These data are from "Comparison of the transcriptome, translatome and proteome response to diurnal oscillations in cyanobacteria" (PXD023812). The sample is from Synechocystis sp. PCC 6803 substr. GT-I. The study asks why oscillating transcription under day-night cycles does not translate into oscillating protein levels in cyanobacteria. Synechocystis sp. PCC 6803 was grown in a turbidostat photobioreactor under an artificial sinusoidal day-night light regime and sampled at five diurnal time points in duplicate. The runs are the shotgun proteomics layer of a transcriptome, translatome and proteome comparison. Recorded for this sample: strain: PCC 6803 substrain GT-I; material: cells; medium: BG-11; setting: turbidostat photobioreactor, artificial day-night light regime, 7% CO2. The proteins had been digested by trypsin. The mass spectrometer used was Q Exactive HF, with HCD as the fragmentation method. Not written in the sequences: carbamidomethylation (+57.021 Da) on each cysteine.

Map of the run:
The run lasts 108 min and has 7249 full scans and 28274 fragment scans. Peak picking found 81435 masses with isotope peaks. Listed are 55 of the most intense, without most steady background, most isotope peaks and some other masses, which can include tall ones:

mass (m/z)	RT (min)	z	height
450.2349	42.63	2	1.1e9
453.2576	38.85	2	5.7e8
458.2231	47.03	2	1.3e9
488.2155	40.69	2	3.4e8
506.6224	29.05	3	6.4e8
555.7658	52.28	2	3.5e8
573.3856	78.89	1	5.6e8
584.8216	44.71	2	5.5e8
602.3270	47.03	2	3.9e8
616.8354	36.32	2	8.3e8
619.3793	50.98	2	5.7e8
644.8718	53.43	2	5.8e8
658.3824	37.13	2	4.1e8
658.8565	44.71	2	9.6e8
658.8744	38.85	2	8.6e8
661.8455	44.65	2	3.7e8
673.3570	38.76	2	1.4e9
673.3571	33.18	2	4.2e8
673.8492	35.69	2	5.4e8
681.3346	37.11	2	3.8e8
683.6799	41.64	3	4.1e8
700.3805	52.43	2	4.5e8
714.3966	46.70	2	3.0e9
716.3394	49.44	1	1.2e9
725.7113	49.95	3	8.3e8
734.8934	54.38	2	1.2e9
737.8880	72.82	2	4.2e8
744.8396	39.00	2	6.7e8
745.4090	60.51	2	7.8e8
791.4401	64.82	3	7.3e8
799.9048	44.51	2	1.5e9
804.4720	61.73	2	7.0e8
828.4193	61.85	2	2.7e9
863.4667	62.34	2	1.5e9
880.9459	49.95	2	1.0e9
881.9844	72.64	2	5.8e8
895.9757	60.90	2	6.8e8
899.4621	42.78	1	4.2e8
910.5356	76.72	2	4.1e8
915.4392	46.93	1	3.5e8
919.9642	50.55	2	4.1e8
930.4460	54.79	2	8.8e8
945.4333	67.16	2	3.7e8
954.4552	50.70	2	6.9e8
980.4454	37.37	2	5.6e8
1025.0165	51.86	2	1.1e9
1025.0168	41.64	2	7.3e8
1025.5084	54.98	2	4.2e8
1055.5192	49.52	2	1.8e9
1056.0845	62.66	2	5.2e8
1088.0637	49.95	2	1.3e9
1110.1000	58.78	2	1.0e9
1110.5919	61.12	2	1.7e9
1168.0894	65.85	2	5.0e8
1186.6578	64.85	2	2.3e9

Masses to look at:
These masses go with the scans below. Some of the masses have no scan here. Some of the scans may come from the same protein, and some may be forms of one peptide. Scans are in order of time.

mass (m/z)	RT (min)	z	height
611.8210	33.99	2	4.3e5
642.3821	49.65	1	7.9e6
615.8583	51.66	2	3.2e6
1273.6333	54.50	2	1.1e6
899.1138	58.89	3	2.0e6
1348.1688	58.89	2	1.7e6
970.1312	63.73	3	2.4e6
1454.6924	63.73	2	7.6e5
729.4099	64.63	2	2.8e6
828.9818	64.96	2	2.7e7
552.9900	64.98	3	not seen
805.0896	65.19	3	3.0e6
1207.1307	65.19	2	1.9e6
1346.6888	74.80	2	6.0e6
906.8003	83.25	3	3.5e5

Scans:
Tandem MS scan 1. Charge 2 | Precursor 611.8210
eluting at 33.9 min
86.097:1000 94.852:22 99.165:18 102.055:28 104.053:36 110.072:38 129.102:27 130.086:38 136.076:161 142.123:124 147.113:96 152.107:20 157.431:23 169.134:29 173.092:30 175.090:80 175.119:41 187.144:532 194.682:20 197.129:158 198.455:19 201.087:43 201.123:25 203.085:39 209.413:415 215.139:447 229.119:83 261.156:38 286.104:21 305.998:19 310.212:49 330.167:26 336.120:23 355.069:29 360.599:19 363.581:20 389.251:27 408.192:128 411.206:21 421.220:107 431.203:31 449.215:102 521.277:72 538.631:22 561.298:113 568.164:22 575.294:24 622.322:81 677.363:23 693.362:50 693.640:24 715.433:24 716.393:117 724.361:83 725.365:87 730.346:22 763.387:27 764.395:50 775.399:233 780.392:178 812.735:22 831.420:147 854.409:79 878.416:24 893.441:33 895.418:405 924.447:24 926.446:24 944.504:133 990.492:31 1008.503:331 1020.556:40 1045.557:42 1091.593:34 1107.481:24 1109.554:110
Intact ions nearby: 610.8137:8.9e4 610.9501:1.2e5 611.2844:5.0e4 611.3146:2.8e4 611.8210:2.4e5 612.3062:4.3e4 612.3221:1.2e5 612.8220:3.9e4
Interpreted peaks:
147.113	y1+ +K
261.156	y2+ +N
408.192	y3+ +M(ox)
521.277	y4+ +L
622.322	y5+ +T
693.362	y6+ +A
780.392	y7+ +S
895.418	y8+ +D
1008.503	y9+ +I
1109.554	y10+ +T
215.139	b2+ +IT
129.102	y1-H2O+
130.086	y1-NH3+
716.393	y7-CH4SO+
831.420	y8-CH4SO+
944.504	y9-CH4SO+
990.492	y9-H2O+
1045.557	y10-CH4SO+
197.129	b2-H2O+
310.212	b3-H2O+
187.144	a2+
173.092	int AT
201.123	int ID-CO
229.119	int ID
330.167	int TID
86.097	immonium L/I
104.053	immonium M
Possible sequences:
#1 ITIDSATLM(ox)NK (confidence 99%)

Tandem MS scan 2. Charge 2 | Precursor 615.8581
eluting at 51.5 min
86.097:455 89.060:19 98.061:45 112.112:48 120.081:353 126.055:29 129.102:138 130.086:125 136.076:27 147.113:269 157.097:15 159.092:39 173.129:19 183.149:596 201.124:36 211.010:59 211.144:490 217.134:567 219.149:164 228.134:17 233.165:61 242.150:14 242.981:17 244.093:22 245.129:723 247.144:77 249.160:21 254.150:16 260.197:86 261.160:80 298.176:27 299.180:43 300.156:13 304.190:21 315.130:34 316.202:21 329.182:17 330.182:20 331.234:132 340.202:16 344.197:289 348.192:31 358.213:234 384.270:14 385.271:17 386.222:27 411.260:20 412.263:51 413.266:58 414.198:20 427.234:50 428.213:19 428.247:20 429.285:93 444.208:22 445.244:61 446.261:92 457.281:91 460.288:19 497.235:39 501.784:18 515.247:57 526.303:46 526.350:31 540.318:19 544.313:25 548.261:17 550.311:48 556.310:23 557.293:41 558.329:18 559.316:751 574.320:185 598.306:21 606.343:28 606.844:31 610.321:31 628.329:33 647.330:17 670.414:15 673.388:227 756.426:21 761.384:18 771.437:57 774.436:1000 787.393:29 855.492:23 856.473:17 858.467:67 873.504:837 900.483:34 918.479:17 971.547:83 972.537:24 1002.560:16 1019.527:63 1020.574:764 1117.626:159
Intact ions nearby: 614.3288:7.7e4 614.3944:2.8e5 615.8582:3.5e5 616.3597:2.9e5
Interpreted peaks:
147.113	y1+ +K
260.197	y2+ +L
331.234	y3+ +A
446.261	y4+ +D
574.320	y5+ +Q
673.388	y6+ +V
774.436	y7+ +T
873.504	y8+ +V
1020.574	y9+ +F
1117.626	y10+ +P
559.316	y10++
211.144	b2+ +LP
358.213	b3+ +F
457.281	b4+ +V
558.329	b5+ +T
900.483	b8+ +VQD
129.102	y1-H2O+
130.086	y1-NH3+
428.247	y4-H2O+
556.310	y5-H2O+
557.293	y5-NH3+
756.426	y7-H2O+
855.492	y8-H2O+
856.473	y8-NH3+
1002.560	y9-H2O+
501.784	y9-H2O++
550.311	y10-H2O++
340.202	b3-H2O+
540.318	b5-H2O+
183.149	a2+
429.285	a4+
173.129	int VT-CO
201.124	int VT
217.134	int PF-CO
219.149	int FV-CO
228.134	int VQ
244.093	int QD
245.129	int PF
247.144	int FV
300.156	int DAL
315.130	int QDA
329.182	int TVQ
330.182	int FVT-H2O
344.197	int PFV
348.192	int FVT
414.198	int VQDA
428.213	int QDAL
444.208	int TVQD
445.244	int PFVT
544.313	int PFVTV
86.097	immonium L/I
120.081	immonium F
Possible sequences:
#1 LPFVTVQDALK (confidence 99%)

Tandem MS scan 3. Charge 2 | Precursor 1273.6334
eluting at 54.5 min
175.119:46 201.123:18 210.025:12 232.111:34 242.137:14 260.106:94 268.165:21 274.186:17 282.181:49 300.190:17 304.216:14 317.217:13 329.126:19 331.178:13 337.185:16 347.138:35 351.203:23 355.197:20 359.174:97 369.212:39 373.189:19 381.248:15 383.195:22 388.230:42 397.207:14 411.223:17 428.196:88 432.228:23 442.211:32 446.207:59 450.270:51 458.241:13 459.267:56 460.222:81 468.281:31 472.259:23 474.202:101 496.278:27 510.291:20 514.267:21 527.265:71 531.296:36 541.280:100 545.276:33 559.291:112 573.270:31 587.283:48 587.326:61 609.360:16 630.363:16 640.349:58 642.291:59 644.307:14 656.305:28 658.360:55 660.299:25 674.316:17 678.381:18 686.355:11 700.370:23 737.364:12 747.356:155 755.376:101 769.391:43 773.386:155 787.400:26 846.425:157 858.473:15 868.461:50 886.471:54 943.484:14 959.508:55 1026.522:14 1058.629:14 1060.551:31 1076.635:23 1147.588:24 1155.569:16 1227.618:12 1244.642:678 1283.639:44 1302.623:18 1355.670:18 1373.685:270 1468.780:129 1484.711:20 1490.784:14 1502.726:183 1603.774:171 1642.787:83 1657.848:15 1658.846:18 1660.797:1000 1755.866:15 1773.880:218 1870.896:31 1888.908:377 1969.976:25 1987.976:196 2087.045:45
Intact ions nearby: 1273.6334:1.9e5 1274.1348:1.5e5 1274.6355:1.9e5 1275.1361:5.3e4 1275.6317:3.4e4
Interpreted peaks:
175.119	y1+ +R
274.186	y2+ +V
388.230	y3+ +N
459.267	y4+ +A
587.326	y6+ +GA
747.356	y7+ +C
846.425	y8+ +V
959.508	y9+ +I
1060.551	y10+ +T
1147.588	y11+ +S
1244.642	y12+ +P
1373.685	y13+ +E
1502.726	y14+ +E
1603.774	y15+ +T
1660.797	y16+ +G
1773.880	y17+ +I
1888.908	y18+ +D
1987.976	y19+ +V
2087.045	y20+ +V
201.123	b2+ +LS
300.190	b3+ +V
460.222	b4+ +C
559.291	b5+ +V
658.360	b6+ +V
773.386	b7+ +D
886.471	b8+ +I
943.484	b9+ +G
1302.623	b12+ +TEE
1227.618	y12-NH3+
1355.670	y13-H2O+
1484.711	y14-H2O+
1642.787	y16-H2O+
1755.866	y17-H2O+
1870.896	y18-H2O+
1969.976	y19-H2O+
282.181	b3-H2O+
442.211	b4-H2O+
541.280	b5-H2O+
640.349	b6-H2O+
755.376	b7-H2O+
868.461	b8-H2O+
1026.522	b10-H2O+
1155.569	b11-H2O+
432.228	a4+
531.296	a5+
630.363	a6+
858.473	a8+
232.111	int VC-CO
260.106	int VC
329.126	int SVC-H2O
347.138	int SVC
359.174	int VCV
373.189	int IVC
446.207	int SVCV
458.241	int VCVV
474.202	int CVVD
Possible sequences:
#1 LSVCVVDIGTEEPSTIVCGAANVR (confidence 99%)

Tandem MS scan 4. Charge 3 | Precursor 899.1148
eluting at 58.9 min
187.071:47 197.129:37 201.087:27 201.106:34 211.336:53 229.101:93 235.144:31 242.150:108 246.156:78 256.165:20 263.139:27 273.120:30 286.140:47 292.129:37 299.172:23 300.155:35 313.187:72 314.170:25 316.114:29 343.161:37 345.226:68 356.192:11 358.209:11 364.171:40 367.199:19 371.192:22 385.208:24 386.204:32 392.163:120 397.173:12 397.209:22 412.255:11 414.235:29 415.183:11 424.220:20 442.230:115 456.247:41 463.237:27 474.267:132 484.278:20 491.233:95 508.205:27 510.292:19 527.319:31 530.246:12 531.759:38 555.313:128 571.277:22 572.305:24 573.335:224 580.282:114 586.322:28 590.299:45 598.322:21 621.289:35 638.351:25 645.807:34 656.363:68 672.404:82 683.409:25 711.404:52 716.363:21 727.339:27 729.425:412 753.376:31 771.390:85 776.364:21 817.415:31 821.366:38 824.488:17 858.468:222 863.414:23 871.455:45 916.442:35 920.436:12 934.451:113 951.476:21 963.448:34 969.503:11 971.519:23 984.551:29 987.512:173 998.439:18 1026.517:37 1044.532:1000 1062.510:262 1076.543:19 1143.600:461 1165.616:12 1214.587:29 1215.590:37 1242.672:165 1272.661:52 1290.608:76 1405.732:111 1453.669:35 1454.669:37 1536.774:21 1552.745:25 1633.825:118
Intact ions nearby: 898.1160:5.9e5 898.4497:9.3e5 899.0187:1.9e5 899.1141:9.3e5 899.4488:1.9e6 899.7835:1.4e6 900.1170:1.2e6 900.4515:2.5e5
Interpreted peaks:
246.156	y2+ +AR
345.226	y3+ +V
474.267	y4+ +E
573.335	y5+ +V
672.404	y6+ +V
729.425	y7+ +G
858.468	y8+ +E
987.512	y9+ +E
1044.532	y10+ +G
1143.600	y11+ +V
572.305	y11++
1242.672	y12+ +V
1405.732	y13+ +Y
1536.774	y14+ +M
1633.825	y15+ +P
817.415	y15++
242.150	b3+ +AAV
313.187	b4+ +A
442.230	b5+ +E
555.313	b6+ +L
656.363	b7+ +T
771.390	b8+ +D
934.451	b9+ +Y
1062.510	b10+ +Q
1290.608	b12+ +PM
1453.669	b13+ +Y
1552.745	b14+ +V
969.503	y9-H2O+
1026.517	y10-H2O+
424.220	b5-H2O+
638.351	b7-H2O+
753.376	b8-H2O+
916.442	b9-H2O+
414.235	a5+
527.319	a6+
187.071	int GE
201.087	int AE
201.106	int PM-CO
229.101	int PM
235.144	int YV-CO
256.165	int VVG
263.139	int YV
286.140	int VGE
292.129	int YQ
300.155	int VAE
314.170	int AEL
316.114	int GEE
371.192	int AVAE
385.208	int VVGE
392.163	int PMY
415.183	int VGEE
491.233	int PMYV
508.205	int TDYQ
590.299	int PMYVV
1454.669	b13+ isotope
Possible sequences:
#1 AAVAELTDYQPMYVVGEEGVVEVAR (confidence 99%)

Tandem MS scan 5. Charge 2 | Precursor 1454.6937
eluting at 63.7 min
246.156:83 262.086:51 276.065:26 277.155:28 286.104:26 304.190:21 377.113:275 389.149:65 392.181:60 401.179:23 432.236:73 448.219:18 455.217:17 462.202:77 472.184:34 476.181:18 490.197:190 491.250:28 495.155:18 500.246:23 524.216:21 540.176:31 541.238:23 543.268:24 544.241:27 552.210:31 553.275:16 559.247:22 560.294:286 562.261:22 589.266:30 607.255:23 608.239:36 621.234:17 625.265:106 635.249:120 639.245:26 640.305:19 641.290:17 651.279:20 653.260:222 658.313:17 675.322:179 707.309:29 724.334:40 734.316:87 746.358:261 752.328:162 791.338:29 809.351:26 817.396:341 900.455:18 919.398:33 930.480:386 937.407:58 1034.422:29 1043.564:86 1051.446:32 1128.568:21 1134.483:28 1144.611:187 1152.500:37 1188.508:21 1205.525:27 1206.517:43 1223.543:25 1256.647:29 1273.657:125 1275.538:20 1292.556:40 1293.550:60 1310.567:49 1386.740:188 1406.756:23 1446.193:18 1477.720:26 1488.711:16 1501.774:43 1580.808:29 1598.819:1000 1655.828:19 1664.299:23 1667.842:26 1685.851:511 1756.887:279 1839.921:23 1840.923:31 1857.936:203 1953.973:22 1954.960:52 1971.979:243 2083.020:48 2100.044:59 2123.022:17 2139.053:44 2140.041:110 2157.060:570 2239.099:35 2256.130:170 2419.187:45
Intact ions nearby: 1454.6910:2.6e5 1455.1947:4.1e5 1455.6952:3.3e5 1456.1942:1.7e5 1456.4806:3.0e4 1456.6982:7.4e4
Interpreted peaks:
246.156	y2+ +AR
432.236	y3+ +W
560.294	y4+ +Q
675.322	y5+ +D
746.358	y6+ +A
817.396	y7+ +A
930.480	y8+ +L
1043.564	y9+ +I
1144.611	y10+ +T
1273.657	y11+ +E
1386.740	y12+ +L
1501.774	y13+ +D
1598.819	y14+ +P
1685.851	y15+ +S
1756.887	y16+ +A
1857.936	y17+ +T
1971.979	y18+ +N
2100.044	y19+ +Q
2157.060	y20+ +G
2256.130	y21+ +V
1128.568	y21++
2419.187	y22+ +Y
262.086	b2+ +TC
377.113	b3+ +D
490.197	b4+ +L
653.260	b5+ +Y
752.328	b6+ +V
809.351	b7+ +G
937.407	b8+ +Q
1051.446	b9+ +N
1152.500	b10+ +T
1223.543	b11+ +A
1310.567	b12+ +S
543.268	y4-NH3+
1580.808	y14-H2O+
1667.842	y15-H2O+
1839.921	y17-H2O+
1840.923	y17-NH3+
1953.973	y18-H2O+
1954.960	y18-NH3+
2083.020	y19-NH3+
2139.053	y20-H2O+
2140.041	y20-NH3+
2239.099	y21-NH3+
472.184	b4-H2O+
635.249	b5-H2O+
734.316	b6-H2O+
791.338	b7-H2O+
919.398	b8-H2O+
1034.422	b9-NH3+
1134.483	b10-H2O+
1205.525	b11-H2O+
1206.517	b11-NH3+
1292.556	b12-H2O+
1293.550	b12-NH3+
462.202	a4+
625.265	a5+
724.334	a6+
1446.193	precursor-NH3++
276.065	int CD
277.155	int LY
389.149	int CDL
392.181	int DLY
401.179	int GQNT
448.219	int YVGQ
455.217	int PDLE
491.250	int DLYV
552.210	int CDLY
Possible sequences:
#1 TCDLYVGQNTASPDLETILAADQWAR (confidence 99%)

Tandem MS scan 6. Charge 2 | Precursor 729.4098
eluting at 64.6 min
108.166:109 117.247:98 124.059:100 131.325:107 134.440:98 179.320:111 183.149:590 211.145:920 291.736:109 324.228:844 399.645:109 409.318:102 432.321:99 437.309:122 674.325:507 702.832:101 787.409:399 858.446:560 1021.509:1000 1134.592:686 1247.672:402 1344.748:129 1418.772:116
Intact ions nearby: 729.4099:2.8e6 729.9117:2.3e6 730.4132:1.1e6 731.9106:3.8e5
Interpreted peaks:
674.325	y5+
787.409	y6+ +L
858.446	y7+ +A
1021.509	y8+ +Y
1134.592	y9+ +L
1247.672	y10+ +L
211.145	b2+ +LP
324.228	b3+ +L
437.309	b4+ +L
183.149	a2+
409.318	a4+
Possible sequences:
#1 LPLLYALSWPER (confidence 99%)

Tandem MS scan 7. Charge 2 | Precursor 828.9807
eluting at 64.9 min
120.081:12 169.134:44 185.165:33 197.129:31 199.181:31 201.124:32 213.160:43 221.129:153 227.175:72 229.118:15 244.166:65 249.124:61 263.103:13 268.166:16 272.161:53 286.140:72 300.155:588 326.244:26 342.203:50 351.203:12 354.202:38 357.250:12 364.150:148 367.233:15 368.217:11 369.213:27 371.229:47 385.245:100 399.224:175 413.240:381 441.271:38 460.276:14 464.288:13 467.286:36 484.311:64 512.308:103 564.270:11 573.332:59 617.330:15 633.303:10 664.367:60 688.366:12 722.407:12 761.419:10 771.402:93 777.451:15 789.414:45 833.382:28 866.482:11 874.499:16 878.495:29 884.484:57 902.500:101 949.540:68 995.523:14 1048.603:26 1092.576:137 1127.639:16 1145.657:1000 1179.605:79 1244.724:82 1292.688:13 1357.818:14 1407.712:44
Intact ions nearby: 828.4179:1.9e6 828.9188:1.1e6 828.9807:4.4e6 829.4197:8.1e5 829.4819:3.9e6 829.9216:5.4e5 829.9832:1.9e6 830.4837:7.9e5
Interpreted peaks:
244.166	y2+ +PK
357.250	y3+ +L
664.367	y6+ +GSY
777.451	y7+ +L
878.495	y8+ +T
949.540	y9+ +A
1048.603	y10+ +V
1145.657	y11+ +P
573.332	y11++
1244.724	y12+ +V
1357.818	y13+ +L
300.155	b3+ +ADI
413.240	b4+ +L
512.308	b5+ +V
1127.639	y11-H2O+
272.161	a3+
385.245	a4+
484.311	a5+
169.134	int VP-CO
185.165	int LV-CO
197.129	int VP
199.181	int IL-CO
201.124	int DI-CO
213.160	int LV
227.175	int IL
229.118	int DI
268.166	int PVA
326.244	int ILV
342.203	int DIL
367.233	int VPVA
369.213	int PVAT
441.271	int DILV
Possible sequences:
#1 ADILVPVATLGSYLPK (confidence 99%)

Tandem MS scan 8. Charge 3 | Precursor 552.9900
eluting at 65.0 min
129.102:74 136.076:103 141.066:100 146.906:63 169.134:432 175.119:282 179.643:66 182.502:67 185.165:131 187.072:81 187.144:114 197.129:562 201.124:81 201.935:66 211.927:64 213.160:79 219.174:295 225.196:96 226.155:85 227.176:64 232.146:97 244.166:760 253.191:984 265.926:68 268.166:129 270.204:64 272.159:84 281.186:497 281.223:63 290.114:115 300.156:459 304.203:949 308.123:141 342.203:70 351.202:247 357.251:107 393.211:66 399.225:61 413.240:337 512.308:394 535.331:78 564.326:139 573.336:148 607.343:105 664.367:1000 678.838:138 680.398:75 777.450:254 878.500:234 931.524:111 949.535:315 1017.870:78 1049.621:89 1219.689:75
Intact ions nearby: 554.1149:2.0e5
The same neutral mass as scan 7, at another charge and at about the same time. The peaks in common include that scan's b5+, y2+, y3+, y6+, y7+, y8+, y9+ and y11++.
Interpreted peaks:
244.166	y2+ +PK
357.251	y3+ +L
607.343	y5+ +SY
664.367	y6+ +G
777.450	y7+ +L
878.500	y8+ +T
949.535	y9+ +A
573.336	y11++ +PV
187.072	b2+ +AD
300.156	b3+ +I
413.240	b4+ +L
512.308	b5+ +V
129.102	y1-H2O+
226.155	y2-H2O+
931.524	y9-H2O+
564.326	y11-H2O++
272.159	a3+
169.134	int VP-CO
185.165	int LV-CO
197.129	int VP
213.160	int LV
227.176	int IL
268.166	int PVA
290.114	int GSY-H2O
308.123	int GSY
342.203	int DIL
136.076	immonium Y
Possible sequences:
#1 ADILVPVATLGSYLPK (confidence 99%)

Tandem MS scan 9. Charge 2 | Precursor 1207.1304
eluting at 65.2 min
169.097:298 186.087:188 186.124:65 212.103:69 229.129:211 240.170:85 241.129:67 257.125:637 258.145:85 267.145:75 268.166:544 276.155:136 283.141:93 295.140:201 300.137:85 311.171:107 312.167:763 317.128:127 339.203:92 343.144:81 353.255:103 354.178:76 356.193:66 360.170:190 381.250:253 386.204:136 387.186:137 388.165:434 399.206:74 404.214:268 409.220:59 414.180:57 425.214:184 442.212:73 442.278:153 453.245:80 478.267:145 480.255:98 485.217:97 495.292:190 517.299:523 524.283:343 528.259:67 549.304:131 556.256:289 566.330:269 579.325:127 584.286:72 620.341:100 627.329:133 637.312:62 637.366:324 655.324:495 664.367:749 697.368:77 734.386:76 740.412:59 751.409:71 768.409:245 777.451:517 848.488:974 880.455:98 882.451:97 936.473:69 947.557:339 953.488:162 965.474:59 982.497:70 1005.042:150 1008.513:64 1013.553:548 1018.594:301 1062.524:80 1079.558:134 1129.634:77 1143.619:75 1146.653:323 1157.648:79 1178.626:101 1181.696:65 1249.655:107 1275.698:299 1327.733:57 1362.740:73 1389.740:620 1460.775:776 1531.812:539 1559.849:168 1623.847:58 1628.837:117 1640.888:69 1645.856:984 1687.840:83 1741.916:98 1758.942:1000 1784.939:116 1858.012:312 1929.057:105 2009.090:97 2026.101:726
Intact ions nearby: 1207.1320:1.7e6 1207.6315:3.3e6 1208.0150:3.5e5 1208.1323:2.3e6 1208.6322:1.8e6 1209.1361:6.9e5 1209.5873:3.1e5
Interpreted peaks:
276.155	y2+ +EK
404.214	y3+ +Q
517.299	y4+ +L
664.367	y5+ +F
777.451	y6+ +L
848.488	y7+ +A
947.557	y8+ +V
1018.594	y9+ +A
1146.653	y10+ +Q
1275.698	y11+ +E
1389.740	y12+ +N
1460.775	y13+ +A
1531.812	y14+ +A
1645.856	y15+ +N
1758.942	y16+ +L
1858.012	y17+ +V
1929.057	y18+ +A
2026.101	y19+ +P
1013.553	y19++
186.087	b3+ +AGG
257.125	b4+ +A
388.165	b5+ +M
485.217	b6+ +P
556.256	b7+ +A
655.324	b8+ +V
768.409	b9+ +L
882.451	b10+ +N
953.488	b11+ +A
258.145	y2-H2O+
386.204	y3-H2O+
387.186	y3-NH3+
1129.634	y10-NH3+
1628.837	y15-NH3+
1741.916	y16-NH3+
2009.090	y19-NH3+
1005.042	y19-NH3++
637.312	b8-H2O+
229.129	a4+
360.170	a5+
528.259	a7+
627.329	a8+
740.412	a9+
169.097	int PA
268.166	int PAV
300.137	int AMP
317.128	int GGAM
381.250	int PAVL
399.206	int MPAV
495.292	int PAVLN
566.330	int PAVLNA
Possible sequences:
#1 AGGAMPAVLNAANEQAVALFLQEK (confidence 99%)

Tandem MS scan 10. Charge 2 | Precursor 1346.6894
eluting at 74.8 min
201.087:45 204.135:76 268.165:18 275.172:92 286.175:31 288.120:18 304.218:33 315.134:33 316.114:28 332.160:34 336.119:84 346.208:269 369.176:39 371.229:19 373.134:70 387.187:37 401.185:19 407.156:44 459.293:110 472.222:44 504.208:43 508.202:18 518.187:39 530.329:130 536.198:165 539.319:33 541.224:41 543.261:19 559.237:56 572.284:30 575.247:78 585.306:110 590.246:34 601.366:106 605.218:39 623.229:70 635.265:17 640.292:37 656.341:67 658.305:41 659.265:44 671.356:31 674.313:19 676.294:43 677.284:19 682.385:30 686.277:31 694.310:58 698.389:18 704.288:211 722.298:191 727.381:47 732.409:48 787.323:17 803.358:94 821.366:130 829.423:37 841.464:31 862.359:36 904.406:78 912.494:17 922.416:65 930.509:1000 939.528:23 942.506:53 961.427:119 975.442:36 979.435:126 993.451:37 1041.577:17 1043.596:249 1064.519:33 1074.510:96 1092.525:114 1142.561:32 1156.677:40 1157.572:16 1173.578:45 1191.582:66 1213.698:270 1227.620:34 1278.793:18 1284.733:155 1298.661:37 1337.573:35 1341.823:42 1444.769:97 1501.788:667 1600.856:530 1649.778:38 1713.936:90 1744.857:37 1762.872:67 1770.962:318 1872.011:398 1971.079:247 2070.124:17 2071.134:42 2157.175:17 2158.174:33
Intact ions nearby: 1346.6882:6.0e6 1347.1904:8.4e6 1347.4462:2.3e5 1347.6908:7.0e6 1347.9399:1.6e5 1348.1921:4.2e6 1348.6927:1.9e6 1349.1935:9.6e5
Interpreted peaks:
204.135	y2+ +GK
275.172	y3+ +A
346.208	y4+ +A
459.293	y5+ +I
530.329	y6+ +A
601.366	y7+ +A
732.409	y8+ +M
930.509	y10+ +PT
1043.596	y11+ +L
1156.677	y12+ +L
1213.698	y13+ +G
1284.733	y14+ +A
1444.769	y15+ +C
1501.788	y16+ +G
1600.856	y17+ +V
1713.936	y18+ +I
1770.962	y19+ +G
1872.011	y20+ +T
1971.079	y21+ +V
2157.175	y23+ +SV
336.119	b3+ +YGD
407.156	b4+ +A
536.198	b5+ +E
623.229	b6+ +S
722.298	b7+ +V
821.366	b8+ +V
922.416	b9+ +T
979.435	b10+ +G
1092.525	b11+ +I
1191.582	b12+ +V
1649.778	b17+
1762.872	b18+ +L
912.494	y10-H2O+
518.187	b5-H2O+
605.218	b6-H2O+
704.288	b7-H2O+
803.358	b8-H2O+
904.406	b9-H2O+
961.427	b10-H2O+
1074.510	b11-H2O+
1173.578	b12-H2O+
1744.857	b18-H2O+
508.202	a5+
1064.519	a11+
201.087	int AE
268.165	int SVV-H2O
286.175	int SVV
288.120	int AES
316.114	int DAE
371.229	int VTGI
373.134	int GDAE
387.187	int AESV
401.185	int PTMA
472.222	int PTMAA
585.306	int PTMAAI
2158.174	y23+ isotope
Possible sequences:
#1 YGDAESVVTGIVGCAGLLPTMAAIAAGK (confidence 99%)

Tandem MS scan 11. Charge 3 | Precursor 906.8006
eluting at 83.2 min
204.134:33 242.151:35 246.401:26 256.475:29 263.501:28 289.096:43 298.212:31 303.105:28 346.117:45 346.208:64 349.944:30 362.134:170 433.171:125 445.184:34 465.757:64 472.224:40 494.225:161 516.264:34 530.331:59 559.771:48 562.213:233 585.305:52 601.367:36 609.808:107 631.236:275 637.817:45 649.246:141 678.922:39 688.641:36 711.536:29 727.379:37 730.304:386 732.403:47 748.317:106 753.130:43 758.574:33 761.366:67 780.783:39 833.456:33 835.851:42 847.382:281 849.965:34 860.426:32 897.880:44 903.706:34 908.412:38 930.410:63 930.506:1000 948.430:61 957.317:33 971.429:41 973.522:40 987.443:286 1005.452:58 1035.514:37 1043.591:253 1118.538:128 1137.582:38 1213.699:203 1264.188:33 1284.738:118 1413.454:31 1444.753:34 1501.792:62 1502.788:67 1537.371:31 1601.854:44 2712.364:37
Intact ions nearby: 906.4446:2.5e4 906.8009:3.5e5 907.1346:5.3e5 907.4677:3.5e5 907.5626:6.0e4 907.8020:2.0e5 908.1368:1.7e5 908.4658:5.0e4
Compared with scan 10, this peptide measures about 26.02 Da heavier. Shared peaks include that scan's y7+, y8+, y10+, y11+, y13+, y14+, y15+ and y16+. Shifted by that mass: scan 10's b3+ to 362.134, b4+ to 433.171, b5+ to 562.213, b6+ to 649.246, b7+ to 748.317.
Interpreted peaks:
204.134	y2+ +GK
346.208	y4+ +AA
530.331	y6+ +AI
601.367	y7+ +A
732.403	y8+ +M
833.456	y9+ +T
930.506	y10+ +P
465.757	y10++
1043.591	y11+ +L
1213.699	y13+ +GL
1284.738	y14+ +A
1444.753	y15+ +C
1501.792	y16+ +G
362.134	b3+ +(+26)-YGD
433.171	b4+ +A
562.213	b5+ +E
649.246	b6+ +S
748.317	b7+ +V
847.382	b8+ +V
948.430	b9+ +T
1005.452	b10+ +G
1118.538	b11+ +I
631.236	b6-H2O+
730.304	b7-H2O+
987.443	b10-H2O+
242.151	int AGL
289.096	int GCA
346.117	int GCAG
472.224	int PTMAA
585.305	int PTMAAI
1502.788	y16+ isotope
Possible sequences:
#1 (+26)-YGDAESVVTGIVGCAGLLPTMAAIAAGK (confidence 90%)

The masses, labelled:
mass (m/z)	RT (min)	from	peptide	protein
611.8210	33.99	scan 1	ITIDSATLM(ox)NK	dxr
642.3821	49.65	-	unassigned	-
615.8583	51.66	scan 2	LPFVTVQDALK	dxr
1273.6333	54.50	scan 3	LSVCVVDIGTEEPSTIVCGAANVR	pheT
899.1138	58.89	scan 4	AAVAELTDYQPMYVVGEEGVVEVAR	dxr
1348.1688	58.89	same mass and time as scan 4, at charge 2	AAVAELTDYQPMYVVGEEGVVEVAR	dxr
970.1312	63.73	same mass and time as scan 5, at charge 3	TCDLYVGQNTASPDLETILAADQWAR	dxr
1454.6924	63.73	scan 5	TCDLYVGQNTASPDLETILAADQWAR	dxr
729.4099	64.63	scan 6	LPLLYALSWPER	dxr
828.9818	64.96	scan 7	ADILVPVATLGSYLPK	pheT
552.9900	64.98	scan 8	ADILVPVATLGSYLPK	pheT
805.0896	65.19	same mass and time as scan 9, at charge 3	AGGAMPAVLNAANEQAVALFLQEK	dxr
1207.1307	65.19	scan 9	AGGAMPAVLNAANEQAVALFLQEK	dxr
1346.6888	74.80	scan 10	YGDAESVVTGIVGCAGLLPTMAAIAAGK	dxr
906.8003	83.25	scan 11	(+26)-YGDAESVVTGIVGCAGLLPTMAAIAAGK	dxr

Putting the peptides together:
- Scans 1, 2, 4, 5, 6, 9, 10 and 11: 7 peptides of 1-deoxy-D-xylulose 5-phosphate reductoisomerase (dxr, Q55663). These scans cover residues 68-120, 190-200, 210-220, 270-281, 319-342 and 355-380 of its 394 residues.
- Scans 3, 7 and 8: 2 peptides of Phenylalanine--tRNA ligase beta subunit (pheT, P74296). These scans cover residues 62-101 of its 810 residues.